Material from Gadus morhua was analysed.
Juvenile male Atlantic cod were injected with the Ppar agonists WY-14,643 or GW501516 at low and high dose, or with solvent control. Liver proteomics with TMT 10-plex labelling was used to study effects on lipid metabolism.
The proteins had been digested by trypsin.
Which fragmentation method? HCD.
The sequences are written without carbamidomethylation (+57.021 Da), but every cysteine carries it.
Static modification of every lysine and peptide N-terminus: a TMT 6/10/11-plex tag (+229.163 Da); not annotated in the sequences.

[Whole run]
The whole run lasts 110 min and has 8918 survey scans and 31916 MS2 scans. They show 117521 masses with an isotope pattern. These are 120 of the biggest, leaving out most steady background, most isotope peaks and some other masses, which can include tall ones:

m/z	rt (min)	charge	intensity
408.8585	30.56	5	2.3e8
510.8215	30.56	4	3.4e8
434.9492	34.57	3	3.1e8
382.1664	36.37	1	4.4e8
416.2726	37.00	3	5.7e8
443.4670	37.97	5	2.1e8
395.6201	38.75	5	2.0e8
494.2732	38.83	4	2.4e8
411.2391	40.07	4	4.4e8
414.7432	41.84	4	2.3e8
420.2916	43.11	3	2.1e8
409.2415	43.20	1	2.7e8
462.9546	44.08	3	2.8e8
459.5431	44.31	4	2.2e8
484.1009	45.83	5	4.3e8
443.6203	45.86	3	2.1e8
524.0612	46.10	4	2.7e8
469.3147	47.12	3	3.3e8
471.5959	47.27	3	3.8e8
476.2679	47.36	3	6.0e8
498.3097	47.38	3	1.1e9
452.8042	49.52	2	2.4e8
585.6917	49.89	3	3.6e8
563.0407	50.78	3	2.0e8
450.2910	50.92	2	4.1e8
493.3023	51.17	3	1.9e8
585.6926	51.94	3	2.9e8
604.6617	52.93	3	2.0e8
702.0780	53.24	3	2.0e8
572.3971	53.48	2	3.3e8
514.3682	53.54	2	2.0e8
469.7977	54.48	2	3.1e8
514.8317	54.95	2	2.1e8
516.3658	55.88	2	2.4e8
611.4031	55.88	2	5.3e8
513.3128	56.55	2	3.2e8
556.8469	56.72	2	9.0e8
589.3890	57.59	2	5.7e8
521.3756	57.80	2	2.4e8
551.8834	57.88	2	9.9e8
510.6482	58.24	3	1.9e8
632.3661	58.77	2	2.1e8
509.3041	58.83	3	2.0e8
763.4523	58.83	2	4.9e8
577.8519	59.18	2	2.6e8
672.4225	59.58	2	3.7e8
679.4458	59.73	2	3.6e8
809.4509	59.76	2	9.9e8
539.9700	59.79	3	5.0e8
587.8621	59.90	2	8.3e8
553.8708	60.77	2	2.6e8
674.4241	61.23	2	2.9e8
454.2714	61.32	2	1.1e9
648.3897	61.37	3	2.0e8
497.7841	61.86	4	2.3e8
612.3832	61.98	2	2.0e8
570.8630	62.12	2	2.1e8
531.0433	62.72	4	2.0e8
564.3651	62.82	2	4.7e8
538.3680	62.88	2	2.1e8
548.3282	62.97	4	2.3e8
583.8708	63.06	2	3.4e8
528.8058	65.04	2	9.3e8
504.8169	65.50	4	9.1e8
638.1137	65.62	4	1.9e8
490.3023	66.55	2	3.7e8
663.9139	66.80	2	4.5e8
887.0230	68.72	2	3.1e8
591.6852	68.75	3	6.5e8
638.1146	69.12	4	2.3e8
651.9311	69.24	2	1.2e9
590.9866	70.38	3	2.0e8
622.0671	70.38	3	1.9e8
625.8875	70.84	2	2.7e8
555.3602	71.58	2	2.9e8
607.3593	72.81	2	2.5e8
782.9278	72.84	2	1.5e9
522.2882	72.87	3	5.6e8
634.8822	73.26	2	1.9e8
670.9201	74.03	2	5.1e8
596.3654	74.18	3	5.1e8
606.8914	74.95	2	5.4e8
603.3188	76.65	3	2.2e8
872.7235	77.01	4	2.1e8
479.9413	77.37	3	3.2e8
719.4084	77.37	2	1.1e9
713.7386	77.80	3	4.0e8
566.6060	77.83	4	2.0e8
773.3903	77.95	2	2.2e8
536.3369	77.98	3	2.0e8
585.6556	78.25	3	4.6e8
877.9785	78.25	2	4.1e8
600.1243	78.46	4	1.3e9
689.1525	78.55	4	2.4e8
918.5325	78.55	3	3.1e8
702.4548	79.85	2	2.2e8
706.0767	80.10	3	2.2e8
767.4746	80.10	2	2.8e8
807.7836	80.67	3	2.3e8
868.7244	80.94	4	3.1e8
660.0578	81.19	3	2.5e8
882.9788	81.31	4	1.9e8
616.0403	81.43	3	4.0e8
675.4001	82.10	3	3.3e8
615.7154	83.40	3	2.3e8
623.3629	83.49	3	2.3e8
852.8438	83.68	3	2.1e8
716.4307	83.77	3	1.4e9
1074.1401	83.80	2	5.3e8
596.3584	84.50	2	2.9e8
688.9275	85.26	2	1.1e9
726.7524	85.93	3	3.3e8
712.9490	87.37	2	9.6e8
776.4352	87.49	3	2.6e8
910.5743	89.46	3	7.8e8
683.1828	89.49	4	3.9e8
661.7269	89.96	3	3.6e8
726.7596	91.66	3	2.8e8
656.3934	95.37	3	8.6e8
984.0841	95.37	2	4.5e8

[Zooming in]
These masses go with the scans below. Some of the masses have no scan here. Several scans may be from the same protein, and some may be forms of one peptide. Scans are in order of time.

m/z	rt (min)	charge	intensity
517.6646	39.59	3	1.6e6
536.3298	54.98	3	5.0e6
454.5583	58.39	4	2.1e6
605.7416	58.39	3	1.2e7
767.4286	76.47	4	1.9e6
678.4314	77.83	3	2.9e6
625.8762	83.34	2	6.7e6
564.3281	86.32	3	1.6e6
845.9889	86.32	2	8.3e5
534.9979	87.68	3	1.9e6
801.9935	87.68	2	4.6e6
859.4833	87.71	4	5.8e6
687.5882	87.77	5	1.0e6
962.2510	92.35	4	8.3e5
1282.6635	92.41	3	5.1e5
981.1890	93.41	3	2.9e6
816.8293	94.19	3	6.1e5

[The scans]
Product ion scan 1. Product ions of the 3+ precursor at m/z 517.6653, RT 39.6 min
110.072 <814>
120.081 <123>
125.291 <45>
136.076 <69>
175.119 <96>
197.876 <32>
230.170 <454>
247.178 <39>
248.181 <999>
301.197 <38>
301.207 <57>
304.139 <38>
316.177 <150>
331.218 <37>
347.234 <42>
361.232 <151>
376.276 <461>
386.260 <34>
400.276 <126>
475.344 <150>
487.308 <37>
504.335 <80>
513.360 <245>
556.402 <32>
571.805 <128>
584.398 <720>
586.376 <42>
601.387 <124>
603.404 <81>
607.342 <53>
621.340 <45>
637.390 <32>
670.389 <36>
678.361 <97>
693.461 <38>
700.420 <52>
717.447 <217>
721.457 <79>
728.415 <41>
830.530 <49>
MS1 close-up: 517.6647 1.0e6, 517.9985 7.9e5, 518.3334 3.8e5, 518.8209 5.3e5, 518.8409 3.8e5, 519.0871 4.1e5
Peak annotations: y(1)+ at 376.276, y(2)+ at 475.344, y(3)+ at 603.404, y(4)+ at 717.447, y(5)+ at 830.530, b(1)+ at 301.207, b(2)+ at 400.276, b(3)+ at 513.360, b(4)+ at 584.398, b(5)+ at 721.457, b(5)++ at 361.232, y(3)-NH3+ at 586.376, y(4)-NH3+ at 700.420, a(4)+ at 556.402, a(5)+ at 693.461, imm. H at 110.072, whole tag at 230.170
Peptide call: AVIAHINQVK
Probability correct: 99%

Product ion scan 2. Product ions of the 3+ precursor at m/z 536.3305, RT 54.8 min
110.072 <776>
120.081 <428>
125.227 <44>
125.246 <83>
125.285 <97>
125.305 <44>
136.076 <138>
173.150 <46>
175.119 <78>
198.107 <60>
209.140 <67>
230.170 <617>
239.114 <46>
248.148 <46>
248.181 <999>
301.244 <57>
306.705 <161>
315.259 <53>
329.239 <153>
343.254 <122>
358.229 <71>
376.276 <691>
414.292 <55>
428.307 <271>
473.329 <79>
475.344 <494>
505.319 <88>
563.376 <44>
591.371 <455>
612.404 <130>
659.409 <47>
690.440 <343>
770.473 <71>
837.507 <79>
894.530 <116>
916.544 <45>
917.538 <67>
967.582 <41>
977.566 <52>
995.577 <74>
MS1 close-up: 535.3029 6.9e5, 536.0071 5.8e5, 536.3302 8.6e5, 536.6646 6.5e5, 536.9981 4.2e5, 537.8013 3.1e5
Peak annotations: y(1)+ at 376.276, y(2)+ at 475.344, y(3)+ at 612.404, y(3)++ at 306.705, y(5)+ at 770.473, y(6)+ at 917.538, b(1)+ at 329.239, b(2)+ at 428.307, b(3)+ at 591.371, b(4)+ at 690.440, b(5)+ at 837.507, b(6)+ at 894.530, b(7)+ at 995.577, b(7)-H2O+ at 977.566, a(1)+ at 301.244, a(3)+ at 563.376, a(7)+ at 967.582, internal TH at 239.114, imm. H at 110.072, imm. F at 120.081, imm. Y at 136.076, whole tag at 230.170
Peptide call: VVYVFGTHVK
Probability correct: 99%

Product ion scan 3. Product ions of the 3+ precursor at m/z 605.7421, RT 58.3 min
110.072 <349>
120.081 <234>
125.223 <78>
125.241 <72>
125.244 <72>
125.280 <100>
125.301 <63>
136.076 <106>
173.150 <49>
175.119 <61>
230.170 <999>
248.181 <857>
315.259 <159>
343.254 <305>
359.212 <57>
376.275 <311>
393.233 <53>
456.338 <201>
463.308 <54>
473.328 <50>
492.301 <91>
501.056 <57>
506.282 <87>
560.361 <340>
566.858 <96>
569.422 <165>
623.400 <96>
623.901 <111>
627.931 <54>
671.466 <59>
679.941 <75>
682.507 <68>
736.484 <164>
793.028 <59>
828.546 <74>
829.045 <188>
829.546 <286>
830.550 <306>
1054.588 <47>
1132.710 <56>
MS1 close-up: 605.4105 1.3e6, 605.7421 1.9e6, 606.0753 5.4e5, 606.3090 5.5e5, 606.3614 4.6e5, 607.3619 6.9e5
Peak annotations: y(1)+ at 376.275, y(2)+ at 463.308, y(3)+ at 560.361, y(7)+ at 1132.710, y(7)++ at 566.858, y(8)++ at 623.400, y(9)++ at 679.941, y(10)++ at 736.484, b(1)+ at 343.254, b(2)+ at 456.338, b(3)+ at 569.422, b(4)+ at 682.507, b(8)++ at 627.931, a(1)+ at 315.259, whole tag at 230.170, y(8)++ isotope at 623.901
Peptide call: ILILGASKPSK picked at isotope +1
Probability correct: 99%

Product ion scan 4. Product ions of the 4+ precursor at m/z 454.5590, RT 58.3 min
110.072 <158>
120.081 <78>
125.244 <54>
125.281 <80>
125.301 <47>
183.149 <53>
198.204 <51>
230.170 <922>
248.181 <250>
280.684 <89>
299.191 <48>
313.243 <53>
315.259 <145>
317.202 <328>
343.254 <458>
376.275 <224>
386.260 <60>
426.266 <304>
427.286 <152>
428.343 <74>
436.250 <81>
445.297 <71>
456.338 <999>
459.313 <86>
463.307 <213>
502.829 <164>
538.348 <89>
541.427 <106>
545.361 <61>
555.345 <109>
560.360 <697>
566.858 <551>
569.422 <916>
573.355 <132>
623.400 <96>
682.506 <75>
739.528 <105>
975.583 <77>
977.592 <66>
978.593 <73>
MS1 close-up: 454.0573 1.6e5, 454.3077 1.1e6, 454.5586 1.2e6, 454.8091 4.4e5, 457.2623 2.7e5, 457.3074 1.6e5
Peak annotations: y(1)+ at 376.275, y(2)+ at 463.307, y(3)+ at 560.360, y(3)++ at 280.684, y(4)++ at 459.313, y(5)++ at 502.829, y(6)++ at 538.348, y(7)++ at 566.858, y(8)++ at 623.400, b(1)+ at 343.254, b(2)+ at 456.338, b(3)+ at 569.422, b(4)+ at 682.506, b(5)+ at 739.528, y(2)-H2O+ at 445.297, a(1)+ at 315.259, a(2)+ at 428.343, a(3)+ at 541.427, internal GASK at 573.355, whole tag at 230.170
Peptide call: ILILGASKPSK picked at isotope +1
Probability correct: 99%

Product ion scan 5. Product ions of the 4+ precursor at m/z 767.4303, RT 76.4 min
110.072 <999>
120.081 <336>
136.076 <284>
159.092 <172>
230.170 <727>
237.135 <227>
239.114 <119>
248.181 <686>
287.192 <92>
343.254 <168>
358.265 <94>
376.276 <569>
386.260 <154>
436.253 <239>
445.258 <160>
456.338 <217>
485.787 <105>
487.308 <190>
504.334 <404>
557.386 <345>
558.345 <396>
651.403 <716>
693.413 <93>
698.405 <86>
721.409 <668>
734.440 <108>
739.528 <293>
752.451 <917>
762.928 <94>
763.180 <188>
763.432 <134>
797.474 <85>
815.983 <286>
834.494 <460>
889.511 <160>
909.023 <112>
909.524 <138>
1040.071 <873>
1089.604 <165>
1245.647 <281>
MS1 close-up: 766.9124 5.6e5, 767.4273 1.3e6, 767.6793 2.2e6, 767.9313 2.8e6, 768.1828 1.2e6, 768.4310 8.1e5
Peak annotations: y(1)+ at 376.276, y(2)+ at 504.334, y(3)+ at 651.403, y(4)+ at 752.451, y(5)+ at 889.511, y(5)++ at 445.258, b(1)+ at 287.192, b(2)+ at 386.260, b(3)+ at 487.308, b(4)+ at 558.345, b(5)+ at 721.409, b(6)+ at 834.494, b(12)++ at 815.983, b(13)++ at 909.023, b(15)++ at 1040.071, b(16)++ at 1089.604, y(4)-H2O+ at 734.440, y(5)-H2O++ at 436.253, y(6)-H2O++ at 485.787, b(10)-NH3++ at 693.413, a(2)+ at 358.265, precursor-H2O++++ at 762.928, precursor-NH3++++ at 763.180, internal VH at 237.135, internal HT at 239.114, internal PGKGE at 698.405, internal PGKGEV at 797.474, imm. H at 110.072, imm. F at 120.081, imm. Y at 136.076, imm. W at 159.092, whole tag at 230.170, precursor-NH3++++ isotope at 763.432, b(13)++ isotope at 909.524
Peptide call: GVTAYLPGKGEVWFDVHTFQK
Probability correct: 99%

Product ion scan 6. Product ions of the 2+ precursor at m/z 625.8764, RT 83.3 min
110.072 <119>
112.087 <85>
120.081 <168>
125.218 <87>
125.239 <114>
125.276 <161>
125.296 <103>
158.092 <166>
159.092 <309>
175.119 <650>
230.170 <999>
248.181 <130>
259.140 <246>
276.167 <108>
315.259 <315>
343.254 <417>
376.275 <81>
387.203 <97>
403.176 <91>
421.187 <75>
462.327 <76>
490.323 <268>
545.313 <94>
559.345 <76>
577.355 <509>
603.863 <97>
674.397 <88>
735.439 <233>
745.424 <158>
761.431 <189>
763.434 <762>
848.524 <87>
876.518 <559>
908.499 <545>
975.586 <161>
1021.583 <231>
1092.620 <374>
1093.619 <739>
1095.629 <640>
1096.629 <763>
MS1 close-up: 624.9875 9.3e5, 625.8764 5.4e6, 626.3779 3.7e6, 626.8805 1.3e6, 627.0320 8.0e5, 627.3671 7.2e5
Peak annotations: y(1)+ at 175.119, y(2)+ at 276.167, y(5)+ at 674.397, y(6)+ at 761.431, y(7)+ at 908.499, b(1)+ at 343.254, b(2)+ at 490.323, b(3)+ at 577.355, b(4)+ at 763.434, b(5)+ at 876.518, b(6)+ at 975.586, y(1)-NH3+ at 158.092, y(2)-NH3+ at 259.140, b(3)-H2O+ at 559.345, b(4)-H2O+ at 745.424, a(1)+ at 315.259, a(2)+ at 462.327, a(4)+ at 735.439, a(5)+ at 848.524, internal SWL at 387.203, internal FSW-H2O at 403.176, internal FSW at 421.187, imm. R-NH3 at 112.087, imm. F at 120.081, imm. W at 159.092, whole tag at 230.170
Peptide call: LFSWLVTR
Probability correct: 99%

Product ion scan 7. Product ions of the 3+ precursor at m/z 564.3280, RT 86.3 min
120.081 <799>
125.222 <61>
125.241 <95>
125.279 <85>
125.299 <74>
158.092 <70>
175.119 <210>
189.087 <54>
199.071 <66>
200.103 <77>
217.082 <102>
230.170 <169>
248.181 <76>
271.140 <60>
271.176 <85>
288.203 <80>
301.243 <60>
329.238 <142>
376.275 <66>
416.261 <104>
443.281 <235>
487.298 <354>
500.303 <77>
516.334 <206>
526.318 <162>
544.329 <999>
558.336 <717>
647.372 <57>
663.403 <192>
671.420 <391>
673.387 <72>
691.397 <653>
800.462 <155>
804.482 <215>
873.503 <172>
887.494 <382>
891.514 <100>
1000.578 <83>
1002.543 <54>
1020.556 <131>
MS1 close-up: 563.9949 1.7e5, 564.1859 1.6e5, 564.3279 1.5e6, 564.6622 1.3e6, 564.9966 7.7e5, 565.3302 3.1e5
Peak annotations: y(1)+ at 175.119, y(2)+ at 288.203, y(3)+ at 416.261, y(4)+ at 487.298, y(5)+ at 558.336, y(6)+ at 671.420, y(7)+ at 800.462, y(8)+ at 887.494, y(9)+ at 1000.578, b(1)+ at 329.238, b(2)+ at 443.281, b(3)+ at 544.329, b(4)+ at 691.397, b(5)+ at 804.482, b(6)+ at 891.514, b(7)+ at 1020.556, y(1)-NH3+ at 158.092, y(2)-NH3+ at 271.176, b(3)-H2O+ at 526.318, b(4)-H2O+ at 673.387, b(6)-H2O+ at 873.503, b(7)-H2O+ at 1002.543, a(1)+ at 301.243, a(3)+ at 516.334, a(4)+ at 663.403, internal SE-CO at 189.087, internal SE-H2O at 199.071, internal AQ at 200.103, internal SE at 217.082, internal AAQ at 271.140, imm. F at 120.081, whole tag at 230.170
Peptide call: VNTFLSELAAQIR
Probability correct: 99%

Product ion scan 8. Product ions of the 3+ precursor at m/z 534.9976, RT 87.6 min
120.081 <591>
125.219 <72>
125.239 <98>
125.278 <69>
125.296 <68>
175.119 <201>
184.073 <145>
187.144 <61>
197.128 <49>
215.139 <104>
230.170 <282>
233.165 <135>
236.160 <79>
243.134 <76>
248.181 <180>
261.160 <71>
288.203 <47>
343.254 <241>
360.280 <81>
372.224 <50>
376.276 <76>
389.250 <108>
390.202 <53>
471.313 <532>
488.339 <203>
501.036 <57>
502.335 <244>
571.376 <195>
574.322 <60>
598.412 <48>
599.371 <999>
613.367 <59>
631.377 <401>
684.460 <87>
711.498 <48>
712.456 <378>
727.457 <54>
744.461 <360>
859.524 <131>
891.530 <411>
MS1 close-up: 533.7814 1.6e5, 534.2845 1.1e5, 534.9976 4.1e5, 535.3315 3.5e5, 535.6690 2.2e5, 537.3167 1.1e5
Peak annotations: y(1)+ at 175.119, y(2)+ at 288.203, y(3)+ at 389.250, y(4)+ at 502.335, y(5)+ at 631.377, y(6)+ at 744.461, y(7)+ at 891.530, b(1)+ at 343.254, b(2)+ at 471.313, b(3)+ at 599.371, b(4)+ at 712.456, b(5)+ at 859.524, y(3)-NH3+ at 372.224, y(5)-H2O+ at 613.367, a(3)+ at 571.376, a(4)+ at 684.460, internal LT-CO at 187.144, internal LT-H2O at 197.128, internal LT at 215.139, internal IF-CO at 233.165, internal IE at 243.134, internal IF at 261.160, internal FIE at 390.202, imm. F at 120.081, whole tag at 230.170
Peptide call: LQQIFIELTLR
Probability correct: 95%

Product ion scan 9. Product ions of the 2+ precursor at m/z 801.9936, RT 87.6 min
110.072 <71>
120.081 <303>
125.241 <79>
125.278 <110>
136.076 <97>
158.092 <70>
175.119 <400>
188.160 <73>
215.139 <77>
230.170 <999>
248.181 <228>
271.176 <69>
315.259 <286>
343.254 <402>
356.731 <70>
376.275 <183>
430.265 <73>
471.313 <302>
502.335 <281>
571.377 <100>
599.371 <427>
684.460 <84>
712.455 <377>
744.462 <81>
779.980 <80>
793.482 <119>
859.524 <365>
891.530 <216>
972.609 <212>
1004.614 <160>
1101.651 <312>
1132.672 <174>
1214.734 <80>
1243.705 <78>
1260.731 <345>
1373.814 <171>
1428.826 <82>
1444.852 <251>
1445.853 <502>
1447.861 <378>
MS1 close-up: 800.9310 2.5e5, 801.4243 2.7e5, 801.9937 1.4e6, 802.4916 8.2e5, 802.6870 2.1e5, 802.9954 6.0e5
Same neutral mass as scan 8, in a different charge state and at about the same time. Recurring here: that scan's b(2)+, b(3)+, b(4)+, b(5)+, y(1)+, y(4)+, y(6)+ and y(7)+.
Peak annotations: y(1)+ at 175.119, y(4)+ at 502.335, y(6)+ at 744.462, y(7)+ at 891.530, y(8)+ at 1004.614, y(9)+ at 1132.672, y(10)+ at 1260.731, b(1)+ at 343.254, b(2)+ at 471.313, b(3)+ at 599.371, b(4)+ at 712.455, b(5)+ at 859.524, b(6)+ at 972.609, b(7)+ at 1101.651, b(8)+ at 1214.734, y(1)-NH3+ at 158.092, y(2)-NH3+ at 271.176, y(10)-NH3+ at 1243.705, a(1)+ at 315.259, a(3)+ at 571.377, a(4)+ at 684.460, precursor-NH3++ at 793.482, internal LT at 215.139, imm. F at 120.081, whole tag at 230.170
Peptide call: LQQIFIELTLR
Probability correct: 95%

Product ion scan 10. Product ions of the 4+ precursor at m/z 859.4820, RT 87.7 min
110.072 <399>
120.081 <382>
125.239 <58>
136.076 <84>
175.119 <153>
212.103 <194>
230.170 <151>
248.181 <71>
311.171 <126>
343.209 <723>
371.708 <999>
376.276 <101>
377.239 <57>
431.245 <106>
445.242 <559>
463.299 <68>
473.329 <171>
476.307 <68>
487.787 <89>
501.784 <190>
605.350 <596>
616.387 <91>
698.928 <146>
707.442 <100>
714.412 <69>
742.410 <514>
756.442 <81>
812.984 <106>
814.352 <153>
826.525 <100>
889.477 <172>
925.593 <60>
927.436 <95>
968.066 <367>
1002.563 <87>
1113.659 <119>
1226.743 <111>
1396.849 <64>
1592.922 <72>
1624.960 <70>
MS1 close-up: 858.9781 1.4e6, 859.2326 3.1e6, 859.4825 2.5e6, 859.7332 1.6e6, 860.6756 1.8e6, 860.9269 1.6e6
Peak annotations: y(1)+ at 175.119, y(3)+ at 343.209, y(8)+ at 1113.659, y(9)+ at 1226.743, y(11)+ at 1396.849, y(11)++ at 698.928, y(12)++ at 756.442, y(13)+ at 1624.960, y(13)++ at 812.984, y(16)++ at 968.066, b(1)+ at 377.239, b(2)+ at 476.307, b(3)+ at 605.350, b(4)+ at 742.410, b(4)++ at 371.708, b(5)+ at 889.477, b(5)++ at 445.242, b(6)+ at 1002.563, b(6)++ at 501.784, a(4)+ at 714.412, internal PN at 212.103, internal PNV at 311.171, imm. H at 110.072, imm. F at 120.081, whole tag at 230.170
Peptide call: FVEHFILNGPDPNVLDAVLGQLKDPAR picked at isotope +2
Probability correct: 70%
Lower-ranked matches: FVEHFILN[+0.9840]GPDPNVLDAVLGQLKDPAR picked at isotope +1 [30%]

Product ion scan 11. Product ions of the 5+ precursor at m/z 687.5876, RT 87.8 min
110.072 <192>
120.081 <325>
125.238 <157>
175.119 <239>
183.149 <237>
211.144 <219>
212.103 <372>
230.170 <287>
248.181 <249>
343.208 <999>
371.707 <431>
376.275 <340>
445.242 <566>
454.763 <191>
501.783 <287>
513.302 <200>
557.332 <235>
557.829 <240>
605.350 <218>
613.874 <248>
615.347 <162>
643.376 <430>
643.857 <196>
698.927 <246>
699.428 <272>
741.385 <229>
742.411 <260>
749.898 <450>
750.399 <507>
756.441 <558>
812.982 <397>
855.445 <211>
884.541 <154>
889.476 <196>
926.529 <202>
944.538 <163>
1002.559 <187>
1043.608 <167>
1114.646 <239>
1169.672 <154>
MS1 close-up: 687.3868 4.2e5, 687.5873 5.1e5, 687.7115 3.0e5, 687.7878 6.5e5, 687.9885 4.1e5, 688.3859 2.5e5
Peak annotations: y(1)+ at 175.119, y(3)+ at 343.208, y(8)++ at 557.332, y(9)++ at 613.874, y(11)++ at 698.927, y(12)++ at 756.441, y(13)++ at 812.982, b(3)+ at 605.350, b(4)+ at 742.411, b(4)++ at 371.707, b(5)+ at 889.476, b(5)++ at 445.242, b(6)+ at 1002.559, b(6)++ at 501.783, b(8)++ at 615.347, b(9)++ at 643.857, b(11)++ at 749.898, b(13)++ at 855.445, b(11)-NH3++ at 741.385, internal PN at 212.103, imm. H at 110.072, imm. F at 120.081, whole tag at 230.170, y(8)++ isotope at 557.829, y(11)++ isotope at 699.428, b(11)++ isotope at 750.399
Peptide call: FVEHFILNGPDPNVLDAVLGQLKDPAR picked at isotope +1
Probability correct: 99%

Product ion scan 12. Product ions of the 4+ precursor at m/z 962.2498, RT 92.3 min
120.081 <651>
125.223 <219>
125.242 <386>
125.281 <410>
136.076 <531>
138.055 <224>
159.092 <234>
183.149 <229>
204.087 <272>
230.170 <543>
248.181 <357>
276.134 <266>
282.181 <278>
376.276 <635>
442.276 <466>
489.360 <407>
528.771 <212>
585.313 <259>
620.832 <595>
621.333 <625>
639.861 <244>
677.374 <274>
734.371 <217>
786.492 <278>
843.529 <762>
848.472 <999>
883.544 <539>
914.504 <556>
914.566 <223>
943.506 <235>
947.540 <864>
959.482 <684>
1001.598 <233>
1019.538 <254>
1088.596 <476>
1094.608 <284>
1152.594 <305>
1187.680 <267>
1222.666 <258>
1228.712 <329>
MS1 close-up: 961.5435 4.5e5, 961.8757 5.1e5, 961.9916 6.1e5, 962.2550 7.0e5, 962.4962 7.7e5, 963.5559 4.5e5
Peak annotations: y(10)+ at 1152.594, b(5)+ at 848.472, b(6)+ at 947.540, b(7)+ at 1094.608, b(8)+ at 1222.666, y(10)-CH4SO+ at 1088.596, imm. F at 120.081, imm. Y at 136.076, whole tag at 230.170
Peptide call: LYNLDVFQYELFNPMALYGAVPVM[+15.9949]LAHNAQR picked at isotope +3
Probability correct: 55%

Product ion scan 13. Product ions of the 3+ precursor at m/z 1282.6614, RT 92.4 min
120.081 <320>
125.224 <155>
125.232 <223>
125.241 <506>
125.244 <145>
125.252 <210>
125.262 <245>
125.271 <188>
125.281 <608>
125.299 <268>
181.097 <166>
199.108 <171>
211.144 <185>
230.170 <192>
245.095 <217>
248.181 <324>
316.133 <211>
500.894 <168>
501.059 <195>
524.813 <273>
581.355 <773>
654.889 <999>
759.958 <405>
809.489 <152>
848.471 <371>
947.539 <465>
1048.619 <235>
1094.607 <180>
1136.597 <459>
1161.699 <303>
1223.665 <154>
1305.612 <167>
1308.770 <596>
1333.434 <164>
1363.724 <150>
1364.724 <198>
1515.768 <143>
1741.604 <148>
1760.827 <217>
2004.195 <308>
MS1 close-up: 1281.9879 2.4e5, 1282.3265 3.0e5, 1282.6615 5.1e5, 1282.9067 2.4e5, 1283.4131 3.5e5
Peak annotations: y(10)+ at 1136.597, y(13)+ at 1363.724, b(5)+ at 848.471, b(6)+ at 947.539, b(7)+ at 1094.607, imm. F at 120.081, whole tag at 230.170, y(13)+ isotope at 1364.724
Peptide call: LYNLDVFQYELFNPM[+15.9949]ALYGAVPVMLAHNAQR picked at isotope +3
Probability correct: 35%
Lower-ranked matches: LYNLDVFQ[+0.9840]YELFNPM[+15.9949]ALYGAVPVMLAHNAQR picked at isotope +2 [20%]

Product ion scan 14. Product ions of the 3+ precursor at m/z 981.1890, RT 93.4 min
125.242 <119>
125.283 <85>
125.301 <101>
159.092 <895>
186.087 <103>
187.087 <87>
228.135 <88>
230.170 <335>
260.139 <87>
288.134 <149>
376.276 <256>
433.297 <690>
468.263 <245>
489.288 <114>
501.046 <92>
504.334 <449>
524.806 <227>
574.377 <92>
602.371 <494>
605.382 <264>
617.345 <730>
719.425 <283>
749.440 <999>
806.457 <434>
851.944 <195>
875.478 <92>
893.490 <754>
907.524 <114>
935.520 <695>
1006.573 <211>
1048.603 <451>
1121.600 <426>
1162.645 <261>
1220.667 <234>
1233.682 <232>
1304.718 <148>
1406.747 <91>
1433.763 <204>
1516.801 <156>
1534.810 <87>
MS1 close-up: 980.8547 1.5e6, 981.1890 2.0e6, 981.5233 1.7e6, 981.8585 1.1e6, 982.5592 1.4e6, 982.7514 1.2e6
Peak annotations: y(1)+ at 376.276, y(2)+ at 433.297, y(3)+ at 504.334, y(4)+ at 605.382, y(5)+ at 719.425, y(6)+ at 806.457, y(7)+ at 893.490, y(8)+ at 1006.573, y(9)+ at 1121.600, y(10)+ at 1220.667, y(11)+ at 1406.747, b(3)+ at 489.288, b(4)+ at 602.371, b(5)+ at 749.440, b(6)+ at 935.520, b(7)+ at 1048.603, b(8)+ at 1162.645, b(9)+ at 1233.682, b(10)+ at 1304.718, b(11)+ at 1433.763, b(12)+ at 1534.810, y(7)-H2O+ at 875.478, b(12)-H2O+ at 1516.801, a(4)+ at 574.377, a(6)+ at 907.524, internal NA at 186.087, internal LN at 228.135, internal TW-CO at 260.139, internal TW at 288.134, imm. W at 159.092, whole tag at 230.170
Peptide call: TTGIFWLNAAETWVDISSNTAGK picked at isotope +1
Probability correct: 99%

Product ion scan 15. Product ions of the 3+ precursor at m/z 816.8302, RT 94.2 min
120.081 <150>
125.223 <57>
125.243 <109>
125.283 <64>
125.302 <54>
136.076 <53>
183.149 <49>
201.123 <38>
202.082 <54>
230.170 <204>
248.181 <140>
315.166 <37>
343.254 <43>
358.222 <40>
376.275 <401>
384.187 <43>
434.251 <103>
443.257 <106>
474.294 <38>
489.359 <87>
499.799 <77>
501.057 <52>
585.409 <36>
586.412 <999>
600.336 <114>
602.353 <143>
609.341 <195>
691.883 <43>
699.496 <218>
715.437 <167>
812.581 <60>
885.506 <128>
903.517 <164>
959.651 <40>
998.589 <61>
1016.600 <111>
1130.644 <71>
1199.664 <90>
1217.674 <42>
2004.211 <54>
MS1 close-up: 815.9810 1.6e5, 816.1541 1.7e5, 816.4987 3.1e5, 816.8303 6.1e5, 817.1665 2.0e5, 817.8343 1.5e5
Peak annotations: y(1)+ at 376.275, y(2)+ at 489.359, y(3)+ at 586.412, y(4)+ at 699.496, y(5)+ at 812.581, y(6)+ at 959.651, b(1)+ at 343.254, b(2)+ at 474.294, b(3)+ at 602.353, b(4)+ at 715.437, b(6)+ at 903.517, b(7)+ at 1016.600, b(8)+ at 1130.644, b(9)+ at 1217.674, b(6)-H2O+ at 885.506, b(7)-H2O+ at 998.589, b(9)-H2O+ at 1199.664, internal SL at 201.123, internal NS at 202.082, internal SLN at 315.166, imm. F at 120.081, whole tag at 230.170
Peptide call: LMQITSLNSLSAFLLPIK picked at isotope +1
Probability correct: 99%

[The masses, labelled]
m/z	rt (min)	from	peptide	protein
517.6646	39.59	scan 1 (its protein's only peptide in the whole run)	AVIAHINQVK	Uncharacterized protein (A0A8C4ZPS5) (rests on one peptide)
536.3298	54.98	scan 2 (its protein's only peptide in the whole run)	VVYVFGTHVK	GMPS (rests on one peptide)
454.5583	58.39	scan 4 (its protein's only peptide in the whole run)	ILILGASKPSK picked at isotope +1	Glucosidase II alpha subunit b (A0A8C5FFB4) (rests on one peptide)
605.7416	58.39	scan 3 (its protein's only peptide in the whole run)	ILILGASKPSK picked at isotope +1	Glucosidase II alpha subunit b (A0A8C5FFB4) (rests on one peptide)
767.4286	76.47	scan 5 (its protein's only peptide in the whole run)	GVTAYLPGKGEVWFDVHTFQK	Glucosidase II alpha subunit b (A0A8C5FFB4) (rests on one peptide)
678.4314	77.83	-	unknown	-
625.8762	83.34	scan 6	LFSWLVTR	myo1b
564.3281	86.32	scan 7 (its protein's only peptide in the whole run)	VNTFLSELAAQIR	Uncharacterized protein (A0A8C5CRK9) (rests on one peptide)
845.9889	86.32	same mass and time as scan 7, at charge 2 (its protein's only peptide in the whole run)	VNTFLSELAAQIR	Uncharacterized protein (A0A8C5CRK9) (rests on one peptide)
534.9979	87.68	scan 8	LQQIFIELTLR	myo1b
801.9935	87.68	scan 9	LQQIFIELTLR	myo1b
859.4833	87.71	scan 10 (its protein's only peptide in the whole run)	FVEHFILNGPDPNVLDAVLGQLKDPAR picked at isotope +2 (uncertain)	Uncharacterized protein (A0A8C4ZPS5) (rests on one peptide)
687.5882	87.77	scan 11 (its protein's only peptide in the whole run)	FVEHFILNGPDPNVLDAVLGQLKDPAR picked at isotope +1	Uncharacterized protein (A0A8C4ZPS5) (rests on one peptide)
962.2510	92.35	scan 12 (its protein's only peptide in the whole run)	LYNLDVFQYELFNPMALYGAVPVM[+15.9949]LAHNAQR picked at isotope +3 (uncertain)	Glucosidase II alpha subunit b (A0A8C5FFB4), if the peptide is right (rests on one peptide)
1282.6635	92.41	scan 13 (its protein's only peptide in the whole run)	LYNLDVFQYELFNPM[+15.9949]ALYGAVPVMLAHNAQR picked at isotope +3 (only a guess)	Glucosidase II alpha subunit b (A0A8C5FFB4), if the peptide is right (rests on one peptide)
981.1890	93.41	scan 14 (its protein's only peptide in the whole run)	TTGIFWLNAAETWVDISSNTAGK picked at isotope +1	Glucosidase II alpha subunit b (A0A8C5FFB4) (rests on one peptide)
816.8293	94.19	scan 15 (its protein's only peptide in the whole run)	LMQITSLNSLSAFLLPIK picked at isotope +1	GMPS (rests on one peptide)

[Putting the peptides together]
- Scans 1, 10 and 11: 2 peptides of Uncharacterized protein (A0A8C4ZPS5). These scans cover residues 163-189 and 198-207 of its 294 residues.
- Scans 2 and 15: 2 peptides of GMP synthase (glutamine-hydrolyzing) (GMPS, A0A8C5CF81). These scans cover residues 513-530 and 575-584 of its 708 residues.
- Scans 3, 4, 5 and 14: 3 peptides of Glucosidase II alpha subunit b (A0A8C5FFB4). These scans cover residues 347-369, 800-820 and 928-938 of its 980 residues. Scans 12 and 13 may belong here too.
- Scans 6, 8 and 9: 2 peptides of Myosin IB (myo1b, A0A8C5F3P7). These scans cover residues 357-364 and 408-418 of its 1166 residues.